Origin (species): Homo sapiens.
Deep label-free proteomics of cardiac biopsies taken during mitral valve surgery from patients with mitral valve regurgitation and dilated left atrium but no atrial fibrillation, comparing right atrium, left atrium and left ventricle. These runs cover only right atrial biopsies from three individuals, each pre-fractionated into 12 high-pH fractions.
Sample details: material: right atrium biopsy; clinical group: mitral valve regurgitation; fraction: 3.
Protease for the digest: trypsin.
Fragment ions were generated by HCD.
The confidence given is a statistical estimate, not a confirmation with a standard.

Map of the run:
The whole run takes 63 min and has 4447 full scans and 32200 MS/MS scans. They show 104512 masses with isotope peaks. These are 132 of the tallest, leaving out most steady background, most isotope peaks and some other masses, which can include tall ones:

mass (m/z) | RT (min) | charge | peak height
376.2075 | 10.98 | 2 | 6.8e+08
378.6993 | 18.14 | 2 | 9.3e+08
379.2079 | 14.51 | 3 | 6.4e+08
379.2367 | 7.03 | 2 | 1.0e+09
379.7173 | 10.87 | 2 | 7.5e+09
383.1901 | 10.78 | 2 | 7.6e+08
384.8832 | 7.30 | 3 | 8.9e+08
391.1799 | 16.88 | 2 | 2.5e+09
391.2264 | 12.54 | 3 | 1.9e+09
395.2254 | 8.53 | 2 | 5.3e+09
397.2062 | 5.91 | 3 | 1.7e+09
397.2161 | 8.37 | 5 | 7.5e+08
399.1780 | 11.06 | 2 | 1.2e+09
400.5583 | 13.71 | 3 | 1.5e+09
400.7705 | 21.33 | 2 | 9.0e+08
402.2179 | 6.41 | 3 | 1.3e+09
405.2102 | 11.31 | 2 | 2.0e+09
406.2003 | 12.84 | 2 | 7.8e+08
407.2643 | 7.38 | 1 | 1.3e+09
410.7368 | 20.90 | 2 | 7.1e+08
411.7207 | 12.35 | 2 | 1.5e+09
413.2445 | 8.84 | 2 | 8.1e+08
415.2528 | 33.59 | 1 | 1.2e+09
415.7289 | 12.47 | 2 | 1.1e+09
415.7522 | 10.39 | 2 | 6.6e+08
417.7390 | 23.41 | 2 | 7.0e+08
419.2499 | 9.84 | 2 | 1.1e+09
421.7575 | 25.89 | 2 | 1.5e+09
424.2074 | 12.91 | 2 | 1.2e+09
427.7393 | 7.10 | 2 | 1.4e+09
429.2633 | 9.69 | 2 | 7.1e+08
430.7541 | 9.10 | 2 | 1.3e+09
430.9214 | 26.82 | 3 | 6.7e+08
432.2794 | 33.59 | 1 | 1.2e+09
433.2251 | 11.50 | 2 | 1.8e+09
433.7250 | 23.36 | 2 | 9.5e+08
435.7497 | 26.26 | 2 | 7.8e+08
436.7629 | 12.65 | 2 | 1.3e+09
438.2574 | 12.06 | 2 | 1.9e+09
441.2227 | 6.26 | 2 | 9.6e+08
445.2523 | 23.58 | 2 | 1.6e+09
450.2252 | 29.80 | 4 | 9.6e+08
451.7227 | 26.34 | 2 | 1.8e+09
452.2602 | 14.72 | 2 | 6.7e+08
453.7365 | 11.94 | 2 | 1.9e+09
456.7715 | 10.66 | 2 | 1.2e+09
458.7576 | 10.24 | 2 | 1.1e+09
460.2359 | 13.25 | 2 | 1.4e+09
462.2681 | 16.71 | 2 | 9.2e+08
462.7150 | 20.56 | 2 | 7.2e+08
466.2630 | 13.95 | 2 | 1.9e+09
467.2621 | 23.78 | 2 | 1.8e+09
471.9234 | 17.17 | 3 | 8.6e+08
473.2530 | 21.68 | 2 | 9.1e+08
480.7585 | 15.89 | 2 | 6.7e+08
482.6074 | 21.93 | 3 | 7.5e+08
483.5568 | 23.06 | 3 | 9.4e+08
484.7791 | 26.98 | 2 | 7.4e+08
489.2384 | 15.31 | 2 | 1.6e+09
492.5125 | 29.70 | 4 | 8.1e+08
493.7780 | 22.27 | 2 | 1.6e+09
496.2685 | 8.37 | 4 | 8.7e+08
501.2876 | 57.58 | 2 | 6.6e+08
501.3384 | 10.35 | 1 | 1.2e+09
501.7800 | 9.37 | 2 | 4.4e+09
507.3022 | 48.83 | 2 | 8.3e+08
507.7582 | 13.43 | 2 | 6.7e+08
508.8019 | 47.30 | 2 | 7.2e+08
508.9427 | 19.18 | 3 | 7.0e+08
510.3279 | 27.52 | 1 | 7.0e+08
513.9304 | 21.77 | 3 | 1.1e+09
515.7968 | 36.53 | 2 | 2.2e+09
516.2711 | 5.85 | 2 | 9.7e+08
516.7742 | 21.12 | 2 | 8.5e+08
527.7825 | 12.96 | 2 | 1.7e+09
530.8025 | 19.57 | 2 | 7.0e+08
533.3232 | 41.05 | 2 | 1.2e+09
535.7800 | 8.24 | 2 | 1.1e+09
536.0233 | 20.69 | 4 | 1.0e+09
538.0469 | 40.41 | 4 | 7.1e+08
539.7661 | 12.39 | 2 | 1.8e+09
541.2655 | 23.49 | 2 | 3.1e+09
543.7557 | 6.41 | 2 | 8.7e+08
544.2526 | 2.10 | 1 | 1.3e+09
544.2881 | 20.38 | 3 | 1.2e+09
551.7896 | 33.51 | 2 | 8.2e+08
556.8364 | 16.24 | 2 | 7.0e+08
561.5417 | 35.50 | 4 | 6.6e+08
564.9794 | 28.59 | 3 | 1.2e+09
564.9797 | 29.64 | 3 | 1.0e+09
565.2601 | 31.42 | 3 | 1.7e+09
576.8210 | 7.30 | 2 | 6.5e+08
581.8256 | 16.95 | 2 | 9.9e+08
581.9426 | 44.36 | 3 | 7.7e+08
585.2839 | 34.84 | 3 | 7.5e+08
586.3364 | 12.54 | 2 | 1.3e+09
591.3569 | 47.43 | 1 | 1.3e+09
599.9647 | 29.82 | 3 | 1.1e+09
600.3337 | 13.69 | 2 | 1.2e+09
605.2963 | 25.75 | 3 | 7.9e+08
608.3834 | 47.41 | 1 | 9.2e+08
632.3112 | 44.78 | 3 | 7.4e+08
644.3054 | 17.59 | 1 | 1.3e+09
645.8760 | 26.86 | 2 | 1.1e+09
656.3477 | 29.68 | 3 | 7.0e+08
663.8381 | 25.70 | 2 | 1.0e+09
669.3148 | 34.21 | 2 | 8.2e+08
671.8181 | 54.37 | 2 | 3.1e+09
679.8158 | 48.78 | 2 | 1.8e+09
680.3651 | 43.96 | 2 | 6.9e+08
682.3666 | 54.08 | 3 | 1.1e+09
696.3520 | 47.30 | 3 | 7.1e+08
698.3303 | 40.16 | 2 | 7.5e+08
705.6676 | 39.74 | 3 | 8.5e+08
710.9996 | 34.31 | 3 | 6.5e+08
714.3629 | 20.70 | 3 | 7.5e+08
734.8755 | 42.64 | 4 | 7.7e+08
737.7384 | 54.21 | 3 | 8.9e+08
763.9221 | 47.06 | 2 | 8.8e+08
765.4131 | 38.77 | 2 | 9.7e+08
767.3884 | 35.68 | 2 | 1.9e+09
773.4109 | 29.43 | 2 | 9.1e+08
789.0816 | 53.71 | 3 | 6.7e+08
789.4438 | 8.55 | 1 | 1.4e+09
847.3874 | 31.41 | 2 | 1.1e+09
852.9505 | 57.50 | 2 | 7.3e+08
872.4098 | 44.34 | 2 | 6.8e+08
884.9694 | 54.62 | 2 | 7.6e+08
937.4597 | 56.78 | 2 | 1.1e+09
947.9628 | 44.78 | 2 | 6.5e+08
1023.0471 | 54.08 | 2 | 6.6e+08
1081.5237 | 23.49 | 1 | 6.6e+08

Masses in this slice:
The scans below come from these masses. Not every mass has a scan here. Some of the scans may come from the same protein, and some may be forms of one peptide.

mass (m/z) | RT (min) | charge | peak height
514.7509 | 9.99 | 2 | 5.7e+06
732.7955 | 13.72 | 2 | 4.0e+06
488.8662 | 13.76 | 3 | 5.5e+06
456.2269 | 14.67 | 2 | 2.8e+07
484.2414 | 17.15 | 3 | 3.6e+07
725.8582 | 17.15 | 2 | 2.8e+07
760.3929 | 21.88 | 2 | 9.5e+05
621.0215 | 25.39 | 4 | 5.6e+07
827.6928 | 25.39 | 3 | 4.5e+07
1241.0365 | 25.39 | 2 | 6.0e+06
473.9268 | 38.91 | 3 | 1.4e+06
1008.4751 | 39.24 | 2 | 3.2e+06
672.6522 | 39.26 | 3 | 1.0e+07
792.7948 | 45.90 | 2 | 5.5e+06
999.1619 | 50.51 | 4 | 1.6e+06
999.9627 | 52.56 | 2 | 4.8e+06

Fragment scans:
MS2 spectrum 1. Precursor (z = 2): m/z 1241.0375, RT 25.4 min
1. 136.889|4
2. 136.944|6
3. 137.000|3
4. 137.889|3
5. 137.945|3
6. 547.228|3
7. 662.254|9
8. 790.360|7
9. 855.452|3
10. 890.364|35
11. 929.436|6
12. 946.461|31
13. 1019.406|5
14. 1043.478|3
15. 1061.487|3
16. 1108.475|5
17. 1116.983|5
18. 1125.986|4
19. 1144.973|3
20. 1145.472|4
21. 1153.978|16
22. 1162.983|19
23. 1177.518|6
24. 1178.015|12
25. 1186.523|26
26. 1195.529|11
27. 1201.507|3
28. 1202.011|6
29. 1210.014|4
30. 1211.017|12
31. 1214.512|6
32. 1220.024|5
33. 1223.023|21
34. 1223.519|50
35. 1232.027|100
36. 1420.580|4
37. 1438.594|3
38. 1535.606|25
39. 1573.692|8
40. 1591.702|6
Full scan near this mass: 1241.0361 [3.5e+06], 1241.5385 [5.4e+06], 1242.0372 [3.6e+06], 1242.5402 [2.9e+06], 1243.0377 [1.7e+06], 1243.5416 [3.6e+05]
Peptide candidates:
* TEC(+57.02)RDIDEC(+57.02)LQN(+0.98)GRIC(+57.02)NNGR (confidence 90%)
From: Fibrillin-1 (FBN1, P35555)
Explained peaks: b4 (547.23) | b5 (662.25) | b7 (890.36) | y8-NH3 (929.44) | y8 (946.46) | b8 (1019.41) | y9 (1061.49) | y18-H2O^2 (1116.98) | y18^2 (1125.99) | b19-H2O^2 (1144.97) | b19-NH3^2 (1145.47) | b19^2 (1153.98) | precursor-H2O^2 (1232.03) | b11 (1420.58) | b12 (1535.61) | y13-H2O (1573.69) | y13 (1591.70)

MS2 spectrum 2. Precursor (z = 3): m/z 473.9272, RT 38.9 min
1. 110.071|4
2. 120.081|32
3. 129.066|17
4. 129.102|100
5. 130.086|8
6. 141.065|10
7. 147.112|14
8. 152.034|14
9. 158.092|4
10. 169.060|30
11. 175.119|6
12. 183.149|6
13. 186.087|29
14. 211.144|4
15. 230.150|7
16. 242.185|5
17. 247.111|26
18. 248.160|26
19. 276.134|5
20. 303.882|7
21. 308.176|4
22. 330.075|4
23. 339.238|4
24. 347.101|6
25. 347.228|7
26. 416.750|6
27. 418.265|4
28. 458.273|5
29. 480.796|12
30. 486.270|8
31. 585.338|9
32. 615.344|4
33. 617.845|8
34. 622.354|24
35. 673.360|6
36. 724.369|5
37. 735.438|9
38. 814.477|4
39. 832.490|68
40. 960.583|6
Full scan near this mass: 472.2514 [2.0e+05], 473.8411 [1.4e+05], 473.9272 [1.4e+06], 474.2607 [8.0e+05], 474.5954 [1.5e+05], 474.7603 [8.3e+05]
Peptide candidates: no reliable match

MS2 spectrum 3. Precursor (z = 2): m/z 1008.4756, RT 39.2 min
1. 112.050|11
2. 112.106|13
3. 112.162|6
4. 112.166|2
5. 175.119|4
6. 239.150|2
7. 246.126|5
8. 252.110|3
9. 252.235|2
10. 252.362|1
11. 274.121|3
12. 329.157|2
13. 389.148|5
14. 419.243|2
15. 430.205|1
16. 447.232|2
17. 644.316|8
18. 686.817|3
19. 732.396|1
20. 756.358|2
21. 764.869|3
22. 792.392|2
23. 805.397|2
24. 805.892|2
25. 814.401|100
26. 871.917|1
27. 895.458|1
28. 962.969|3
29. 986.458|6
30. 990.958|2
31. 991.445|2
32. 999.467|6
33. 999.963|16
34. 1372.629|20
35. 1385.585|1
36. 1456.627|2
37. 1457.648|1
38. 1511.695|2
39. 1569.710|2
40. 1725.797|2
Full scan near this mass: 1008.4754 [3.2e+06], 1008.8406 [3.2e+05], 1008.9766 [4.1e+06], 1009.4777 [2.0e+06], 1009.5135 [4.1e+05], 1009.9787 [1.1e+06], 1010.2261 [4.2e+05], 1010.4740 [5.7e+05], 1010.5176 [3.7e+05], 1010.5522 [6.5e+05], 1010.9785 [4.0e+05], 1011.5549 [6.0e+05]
Peptide candidates:
* C(+57.02)IDVRPGYC(+57.02)YTALTNGR (confidence 99%)
From: Fibrillin-1 (FBN1, P35555)
Explained peaks: y1 (175.12) | a2 (246.13) | b2 (274.12) | y3-NH3 (329.16) | b3 (389.15) | y4-NH3 (430.21) | y4 (447.23) | b5 (644.32) | y12^2 (686.82) | y7 (732.40) | y13-NH3^2 (756.36) | y13^2 (764.87) | y14-H2O^2 (805.40) | y14-NH3^2 (805.89) | y14^2 (814.40) | y15^2 (871.92) | y8 (895.46) | precursor-H2O^2 (999.47) | precursor-NH3^2 (999.96) | y12 (1372.63) | b11 (1385.59) | b12 (1456.63) | y13-NH3 (1511.70) | b13 (1569.71) | y15-NH3 (1725.80)

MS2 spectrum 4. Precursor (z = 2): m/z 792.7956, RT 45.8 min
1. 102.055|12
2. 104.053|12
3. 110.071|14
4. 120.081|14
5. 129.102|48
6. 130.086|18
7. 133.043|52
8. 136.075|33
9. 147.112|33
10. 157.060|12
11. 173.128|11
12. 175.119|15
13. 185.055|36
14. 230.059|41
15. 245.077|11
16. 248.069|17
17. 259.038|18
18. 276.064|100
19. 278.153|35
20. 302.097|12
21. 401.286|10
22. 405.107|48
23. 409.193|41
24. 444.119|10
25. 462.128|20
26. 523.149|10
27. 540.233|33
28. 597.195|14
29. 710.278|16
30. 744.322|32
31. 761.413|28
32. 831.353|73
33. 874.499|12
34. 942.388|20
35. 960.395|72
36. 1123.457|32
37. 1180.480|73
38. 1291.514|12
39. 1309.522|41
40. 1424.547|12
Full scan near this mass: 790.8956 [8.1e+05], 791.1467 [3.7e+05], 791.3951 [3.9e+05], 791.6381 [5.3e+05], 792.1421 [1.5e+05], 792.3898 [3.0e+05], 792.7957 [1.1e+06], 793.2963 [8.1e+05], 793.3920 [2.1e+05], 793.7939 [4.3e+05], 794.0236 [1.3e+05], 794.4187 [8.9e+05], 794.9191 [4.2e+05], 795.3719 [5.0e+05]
Peptide candidates:
* C(+57.02)DEGYESGFMMMK (confidence 99%)
From: Fibrillin-1 (FBN1, P35555)
Explained peaks: imm E (102.06) | imm M (104.05) | imm F (120.08) | y1-H2O (129.10) | y1-NH3 (130.09) | a1 (133.04) | imm Y (136.08) | y1 (147.11) | int(DE) (245.08) | a2 (248.07) | b2 (276.06) | y2 (278.15) | int(DEG) (302.10) | b3 (405.11) | y3 (409.19) | b4-H2O (444.12) | b4 (462.13) | y4 (540.23) | y6 (744.32) | y7 (831.35) | y8-H2O (942.39) | y8 (960.40) | y9 (1123.46) | y10 (1180.48) | y11-H2O (1291.51) | y11 (1309.52) | y12 (1424.55)

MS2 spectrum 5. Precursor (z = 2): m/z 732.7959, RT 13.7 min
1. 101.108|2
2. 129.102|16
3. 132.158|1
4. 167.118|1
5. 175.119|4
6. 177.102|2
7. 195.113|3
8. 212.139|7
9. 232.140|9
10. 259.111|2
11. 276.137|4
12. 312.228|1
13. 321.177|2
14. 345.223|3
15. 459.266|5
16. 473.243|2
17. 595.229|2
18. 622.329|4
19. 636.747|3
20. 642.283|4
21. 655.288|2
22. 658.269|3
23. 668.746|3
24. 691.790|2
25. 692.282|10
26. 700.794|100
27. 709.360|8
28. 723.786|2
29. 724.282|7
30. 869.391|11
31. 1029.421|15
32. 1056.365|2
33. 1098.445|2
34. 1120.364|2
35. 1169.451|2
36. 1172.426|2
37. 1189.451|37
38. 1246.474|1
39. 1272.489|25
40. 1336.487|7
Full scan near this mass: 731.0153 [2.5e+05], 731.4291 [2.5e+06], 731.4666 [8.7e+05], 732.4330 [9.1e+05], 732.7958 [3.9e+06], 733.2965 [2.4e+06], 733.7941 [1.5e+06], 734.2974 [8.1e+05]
Peptide candidates:
* KM(+15.99)C(+57.02)C(+57.02)C(+57.02)SYNIGR (confidence 99%)
From: Fibrillin-1 (FBN1, P35555)
Explained peaks: a1 (101.11) | y1 (175.12) | b2-CH4SO (212.14) | y2 (232.14) | b2-NH3 (259.11) | b2 (276.14) | y3 (345.22) | y4 (459.27) | y9^2 (595.23) | y5 (622.33) | y10-CH4SO^2 (636.75) | y10^2 (668.75) | precursor-CH4SO^2 (700.79) | y6 (709.36) | precursor-H2O^2 (723.79) | precursor-NH3^2 (724.28) | y7 (869.39) | y8 (1029.42) | b8-CH4SO (1056.37) | b8 (1120.36) | b9-CH4SO (1169.45) | y9-NH3 (1172.43) | y9 (1189.45) | y10-CH4SO (1272.49) | y10 (1336.49)

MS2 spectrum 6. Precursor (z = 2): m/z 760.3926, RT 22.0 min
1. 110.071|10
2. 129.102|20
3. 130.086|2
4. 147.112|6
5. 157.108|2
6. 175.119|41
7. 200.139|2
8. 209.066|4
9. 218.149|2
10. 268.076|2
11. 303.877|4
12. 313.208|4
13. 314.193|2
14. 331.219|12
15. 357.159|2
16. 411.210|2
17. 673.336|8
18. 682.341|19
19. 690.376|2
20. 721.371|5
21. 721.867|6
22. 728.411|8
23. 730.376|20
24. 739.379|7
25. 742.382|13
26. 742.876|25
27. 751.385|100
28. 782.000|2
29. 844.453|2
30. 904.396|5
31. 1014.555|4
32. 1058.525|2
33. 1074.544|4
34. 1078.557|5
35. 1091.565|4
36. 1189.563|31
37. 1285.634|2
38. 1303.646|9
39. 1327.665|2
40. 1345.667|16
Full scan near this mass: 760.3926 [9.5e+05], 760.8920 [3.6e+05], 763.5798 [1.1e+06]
Peptide candidates:
* C(+57.02)PVGYVLREDRR (confidence 90%)
From: Fibrillin-1 (FBN1, P35555)
Explained peaks: y1-H2O (157.11) | y1 (175.12) | y2-H2O (313.21) | y2-NH3 (314.19) | y2 (331.22) | b3 (357.16) | b11^2 (673.34) | precursor-H2O^2 (751.39) | b9 (1074.54) | b10 (1189.56) | b11-H2O (1327.67) | b11 (1345.67)

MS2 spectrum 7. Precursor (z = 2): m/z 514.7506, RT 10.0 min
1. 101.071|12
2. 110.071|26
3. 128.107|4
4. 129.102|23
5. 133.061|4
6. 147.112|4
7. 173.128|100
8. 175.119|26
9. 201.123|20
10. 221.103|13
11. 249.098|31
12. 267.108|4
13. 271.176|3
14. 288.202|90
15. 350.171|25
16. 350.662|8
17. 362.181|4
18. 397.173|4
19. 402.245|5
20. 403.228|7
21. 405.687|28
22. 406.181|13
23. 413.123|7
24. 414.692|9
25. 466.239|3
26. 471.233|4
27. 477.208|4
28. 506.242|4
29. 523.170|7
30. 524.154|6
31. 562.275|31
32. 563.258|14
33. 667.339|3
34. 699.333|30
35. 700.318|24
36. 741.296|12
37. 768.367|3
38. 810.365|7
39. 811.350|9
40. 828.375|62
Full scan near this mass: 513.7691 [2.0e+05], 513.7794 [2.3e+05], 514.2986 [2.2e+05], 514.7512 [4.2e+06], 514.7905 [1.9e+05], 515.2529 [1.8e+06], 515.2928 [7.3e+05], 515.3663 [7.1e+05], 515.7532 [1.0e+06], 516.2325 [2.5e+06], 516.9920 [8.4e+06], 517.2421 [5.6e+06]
Peptide candidates:
* SIQHC(+57.02)N(+0.98)IR (confidence 99%)
From: Fibrillin-1 (FBN1, P35555)
Explained peaks: imm Q (101.07) | imm H (110.07) | a2 (173.13) | y1 (175.12) | b2 (201.12) | y2-NH3 (271.18) | y2 (288.20) | y5^2 (350.66) | y3 (403.23) | y6-NH3^2 (406.18) | int(HC(+57.02)N(+0.98)) (413.12) | y6^2 (414.69) | b4 (466.24) | y7^2 (471.23) | y4 (563.26) | y5 (700.32) | b6 (741.30) | y6-NH3 (811.35) | y6 (828.38)

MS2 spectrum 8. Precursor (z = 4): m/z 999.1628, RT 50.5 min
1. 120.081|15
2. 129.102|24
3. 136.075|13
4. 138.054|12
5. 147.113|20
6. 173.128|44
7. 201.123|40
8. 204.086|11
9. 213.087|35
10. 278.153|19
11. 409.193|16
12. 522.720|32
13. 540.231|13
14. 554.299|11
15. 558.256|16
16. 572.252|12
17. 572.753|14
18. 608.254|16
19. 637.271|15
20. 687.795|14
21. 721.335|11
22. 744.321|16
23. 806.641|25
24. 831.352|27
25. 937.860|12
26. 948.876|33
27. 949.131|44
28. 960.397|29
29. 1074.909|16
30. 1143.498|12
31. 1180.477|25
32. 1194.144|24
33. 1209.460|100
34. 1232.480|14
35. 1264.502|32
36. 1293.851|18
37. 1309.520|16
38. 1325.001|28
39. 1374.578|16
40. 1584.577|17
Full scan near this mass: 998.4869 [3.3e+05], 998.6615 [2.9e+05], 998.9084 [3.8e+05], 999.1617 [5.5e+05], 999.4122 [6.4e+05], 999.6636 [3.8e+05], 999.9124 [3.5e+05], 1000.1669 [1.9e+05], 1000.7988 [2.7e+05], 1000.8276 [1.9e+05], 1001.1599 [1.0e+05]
Peptide candidates:
* ISPDLC(+57.02)GRGQC(+57.02)VNTP(+15.99)GDFEC(+57.02)KC(+57.02)DEGYESGFMMMK at M+2 (confidence 50%)
* ISP(+15.99)DLC(+57.02)GRGQC(+57.02)VNTPGDFEC(+57.02)KC(+57.02)DEGYESGFMMMK at M+2 (confidence 40%)
From: Fibrillin-1 (FBN1, P35555)
Explained peaks (best match): imm F (120.08) | y1-H2O (129.10) | imm Y (136.08) | y1 (147.11) | a2 (173.13) | b2 (201.12) | int(PD) (213.09) | y2 (278.15) | y3 (409.19) | y4 (540.23) | y6 (744.32) | y7 (831.35) | y8 (960.40) | y17^2 (1074.91) | y10 (1180.48) | y32^3 (1264.50) | y11 (1309.52) | y22^2 (1325.00) | y13 (1584.58)

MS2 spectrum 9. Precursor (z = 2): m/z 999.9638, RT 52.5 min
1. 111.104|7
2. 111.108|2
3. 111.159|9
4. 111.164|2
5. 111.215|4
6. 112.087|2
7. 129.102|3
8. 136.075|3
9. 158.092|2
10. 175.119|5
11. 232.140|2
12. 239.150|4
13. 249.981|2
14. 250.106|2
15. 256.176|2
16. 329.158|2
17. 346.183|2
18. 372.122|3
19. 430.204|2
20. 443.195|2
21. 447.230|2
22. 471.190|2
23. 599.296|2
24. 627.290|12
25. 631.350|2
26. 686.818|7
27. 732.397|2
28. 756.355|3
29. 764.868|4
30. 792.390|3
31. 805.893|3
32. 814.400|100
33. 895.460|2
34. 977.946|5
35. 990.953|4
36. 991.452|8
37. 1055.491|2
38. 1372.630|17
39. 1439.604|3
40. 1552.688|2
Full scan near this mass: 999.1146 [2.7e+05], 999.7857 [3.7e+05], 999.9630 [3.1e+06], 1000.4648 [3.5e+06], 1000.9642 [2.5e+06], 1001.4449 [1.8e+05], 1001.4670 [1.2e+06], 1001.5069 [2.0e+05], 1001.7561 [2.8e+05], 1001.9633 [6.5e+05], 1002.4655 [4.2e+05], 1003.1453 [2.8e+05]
Against scan 3, the neutral mass is about 17.02 Da lighter. The peaks in common include that scan's y1, y4, y7, y8, y12, y12^2, y13^2 and y14^2. Shifted by that mass: scan 3's b3 to 372.12, b5 to 627.29, b12 to 1439.60, b13 to 1552.69.
Peptide candidates:
* C(+39.99)IDVRPGYC(+57.02)YTALTNGR (confidence 70%)
From: Fibrillin-1 (FBN1, P35555), if the peptide is right
Explained peaks: imm R-NH3 (112.09) | imm Y (136.08) | y1-NH3 (158.09) | y1 (175.12) | y2 (232.14) | int(VR) (256.18) | y3-NH3 (329.16) | y3 (346.18) | b3 (372.12) | y4-NH3 (430.20) | a4 (443.20) | y4 (447.23) | b4 (471.19) | a5 (599.30) | b5 (627.29) | y6 (631.35) | y12^2 (686.82) | y7 (732.40) | y13-NH3^2 (756.36) | y13^2 (764.87) | y14-NH3^2 (805.89) | y14^2 (814.40) | y8 (895.46) | precursor-H2O^2 (990.95) | precursor-NH3^2 (991.45) | y9 (1055.49) | y12 (1372.63) | b12 (1439.60) | b13 (1552.69)

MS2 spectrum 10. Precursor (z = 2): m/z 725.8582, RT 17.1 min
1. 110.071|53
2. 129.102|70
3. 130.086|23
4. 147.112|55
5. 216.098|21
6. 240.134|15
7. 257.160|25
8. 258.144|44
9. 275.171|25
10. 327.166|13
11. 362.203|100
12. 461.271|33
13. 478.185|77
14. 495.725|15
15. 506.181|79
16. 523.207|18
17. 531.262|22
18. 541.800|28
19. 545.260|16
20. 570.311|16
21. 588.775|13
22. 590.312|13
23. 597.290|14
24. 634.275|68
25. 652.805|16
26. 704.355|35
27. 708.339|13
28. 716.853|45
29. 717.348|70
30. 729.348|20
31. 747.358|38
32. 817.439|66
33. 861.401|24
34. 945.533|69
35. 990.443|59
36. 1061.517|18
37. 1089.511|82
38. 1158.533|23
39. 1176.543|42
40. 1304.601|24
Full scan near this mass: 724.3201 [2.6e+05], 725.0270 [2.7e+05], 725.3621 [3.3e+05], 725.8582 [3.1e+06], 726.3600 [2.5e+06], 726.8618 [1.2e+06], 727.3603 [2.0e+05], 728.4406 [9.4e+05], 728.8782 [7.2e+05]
Peptide candidates:
* C(+39.99)PAGHKLNEVSQK (confidence 70%)
From: Fibrillin-1 (FBN1, P35555), if the peptide is right
Explained peaks: imm H (110.07) | y1-H2O (129.10) | y1-NH3 (130.09) | y1 (147.11) | int(SQ) (216.10) | y2-H2O (257.16) | y2-NH3 (258.14) | y2 (275.17) | y3 (362.20) | y4 (461.27) | a5 (478.19) | b9^2 (495.73) | b5 (506.18) | y9^2 (541.80) | b10^2 (545.26) | y10^2 (570.31) | b11^2 (588.78) | y5 (590.31) | b6 (634.28) | b12^2 (652.81) | y6 (704.36) | precursor-H2O^2 (716.85) | precursor-NH3^2 (717.35) | b7-H2O (729.35) | b7 (747.36) | y7 (817.44) | b8 (861.40) | y8 (945.53) | b9 (990.44) | a10 (1061.52) | b10 (1089.51) | b11-H2O (1158.53) | b11 (1176.54) | b12 (1304.60)

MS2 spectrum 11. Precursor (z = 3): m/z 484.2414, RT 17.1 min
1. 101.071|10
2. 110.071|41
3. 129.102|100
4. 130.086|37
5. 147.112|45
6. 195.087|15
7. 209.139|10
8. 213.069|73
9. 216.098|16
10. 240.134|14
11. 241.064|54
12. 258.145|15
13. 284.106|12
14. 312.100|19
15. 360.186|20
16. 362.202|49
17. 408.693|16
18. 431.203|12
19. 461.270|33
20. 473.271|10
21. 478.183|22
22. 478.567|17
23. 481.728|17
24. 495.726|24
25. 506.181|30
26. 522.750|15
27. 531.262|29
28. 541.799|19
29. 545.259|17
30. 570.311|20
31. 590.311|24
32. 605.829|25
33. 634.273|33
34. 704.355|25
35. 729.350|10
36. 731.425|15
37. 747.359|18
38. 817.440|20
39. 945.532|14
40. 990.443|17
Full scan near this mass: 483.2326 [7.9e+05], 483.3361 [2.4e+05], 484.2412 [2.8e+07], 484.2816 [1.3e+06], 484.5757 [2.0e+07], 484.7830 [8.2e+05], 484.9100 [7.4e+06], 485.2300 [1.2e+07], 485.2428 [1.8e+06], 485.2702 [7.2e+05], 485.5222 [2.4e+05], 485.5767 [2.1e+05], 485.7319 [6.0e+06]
Peptide candidates:
* C(+39.99)PAGHKLNEVSQK (confidence 75%)
From: Fibrillin-1 (FBN1, P35555), if the peptide is right
Explained peaks: imm Q (101.07) | imm H (110.07) | y1-H2O (129.10) | y1-NH3 (130.09) | y1 (147.11) | int(GH) (195.09) | a2 (213.07) | int(SQ) (216.10) | b2 (241.06) | y2-NH3 (258.15) | a3 (284.11) | b3 (312.10) | y3 (362.20) | b8^2 (431.20) | y4 (461.27) | y8^2 (473.27) | a5 (478.18) | precursor-NH3^3 (478.57) | b9^2 (495.73) | b5 (506.18) | y9^2 (541.80) | b10^2 (545.26) | y10^2 (570.31) | y5 (590.31) | y11^2 (605.83) | b6 (634.27) | y6 (704.36) | b7-H2O (729.35) | b7 (747.36) | y7 (817.44) | y8 (945.53) | b9 (990.44)

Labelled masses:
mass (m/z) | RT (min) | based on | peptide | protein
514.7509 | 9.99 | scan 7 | SIQHC(+57.02)N(+0.98)IR | FBN1
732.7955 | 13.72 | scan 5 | KM(+15.99)C(+57.02)C(+57.02)C(+57.02)SYNIGR | FBN1
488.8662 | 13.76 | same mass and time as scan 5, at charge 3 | KM(+15.99)C(+57.02)C(+57.02)C(+57.02)SYNIGR | FBN1
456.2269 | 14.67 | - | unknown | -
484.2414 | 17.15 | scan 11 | C(+39.99)PAGHKLNEVSQK (uncertain) | FBN1, if the peptide is right
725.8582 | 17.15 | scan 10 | C(+39.99)PAGHKLNEVSQK (uncertain) | FBN1, if the peptide is right
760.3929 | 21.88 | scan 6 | C(+57.02)PVGYVLREDRR | FBN1
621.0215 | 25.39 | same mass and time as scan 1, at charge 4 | TEC(+57.02)RDIDEC(+57.02)LQN(+0.98)GRIC(+57.02)NNGR | FBN1
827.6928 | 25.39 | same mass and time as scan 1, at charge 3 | TEC(+57.02)RDIDEC(+57.02)LQN(+0.98)GRIC(+57.02)NNGR | FBN1
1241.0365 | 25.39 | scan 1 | TEC(+57.02)RDIDEC(+57.02)LQN(+0.98)GRIC(+57.02)NNGR | FBN1
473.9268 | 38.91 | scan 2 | unknown | -
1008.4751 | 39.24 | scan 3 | C(+57.02)IDVRPGYC(+57.02)YTALTNGR | FBN1
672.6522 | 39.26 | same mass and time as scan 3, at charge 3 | C(+57.02)IDVRPGYC(+57.02)YTALTNGR | FBN1
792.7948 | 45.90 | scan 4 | C(+57.02)DEGYESGFMMMK | FBN1
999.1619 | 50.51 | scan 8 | ISPDLC(+57.02)GRGQC(+57.02)VNTP(+15.99)GDFEC(+57.02)KC(+57.02)DEGYESGFMMMK at M+2 (site uncertain) | FBN1
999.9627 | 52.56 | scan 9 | C(+39.99)IDVRPGYC(+57.02)YTALTNGR (uncertain) | FBN1, if the peptide is right

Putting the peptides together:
- Scans 1, 3, 4, 5, 6, 7 and 8: 7 peptides of Fibrillin-1 (FBN1, P35555). These scans cover residues 115-122, 328-344, 526-545, 1076-1109, 1717-1727 and 2232-2243 of its 2871 residues. Scans 9, 10 and 11 may belong here too.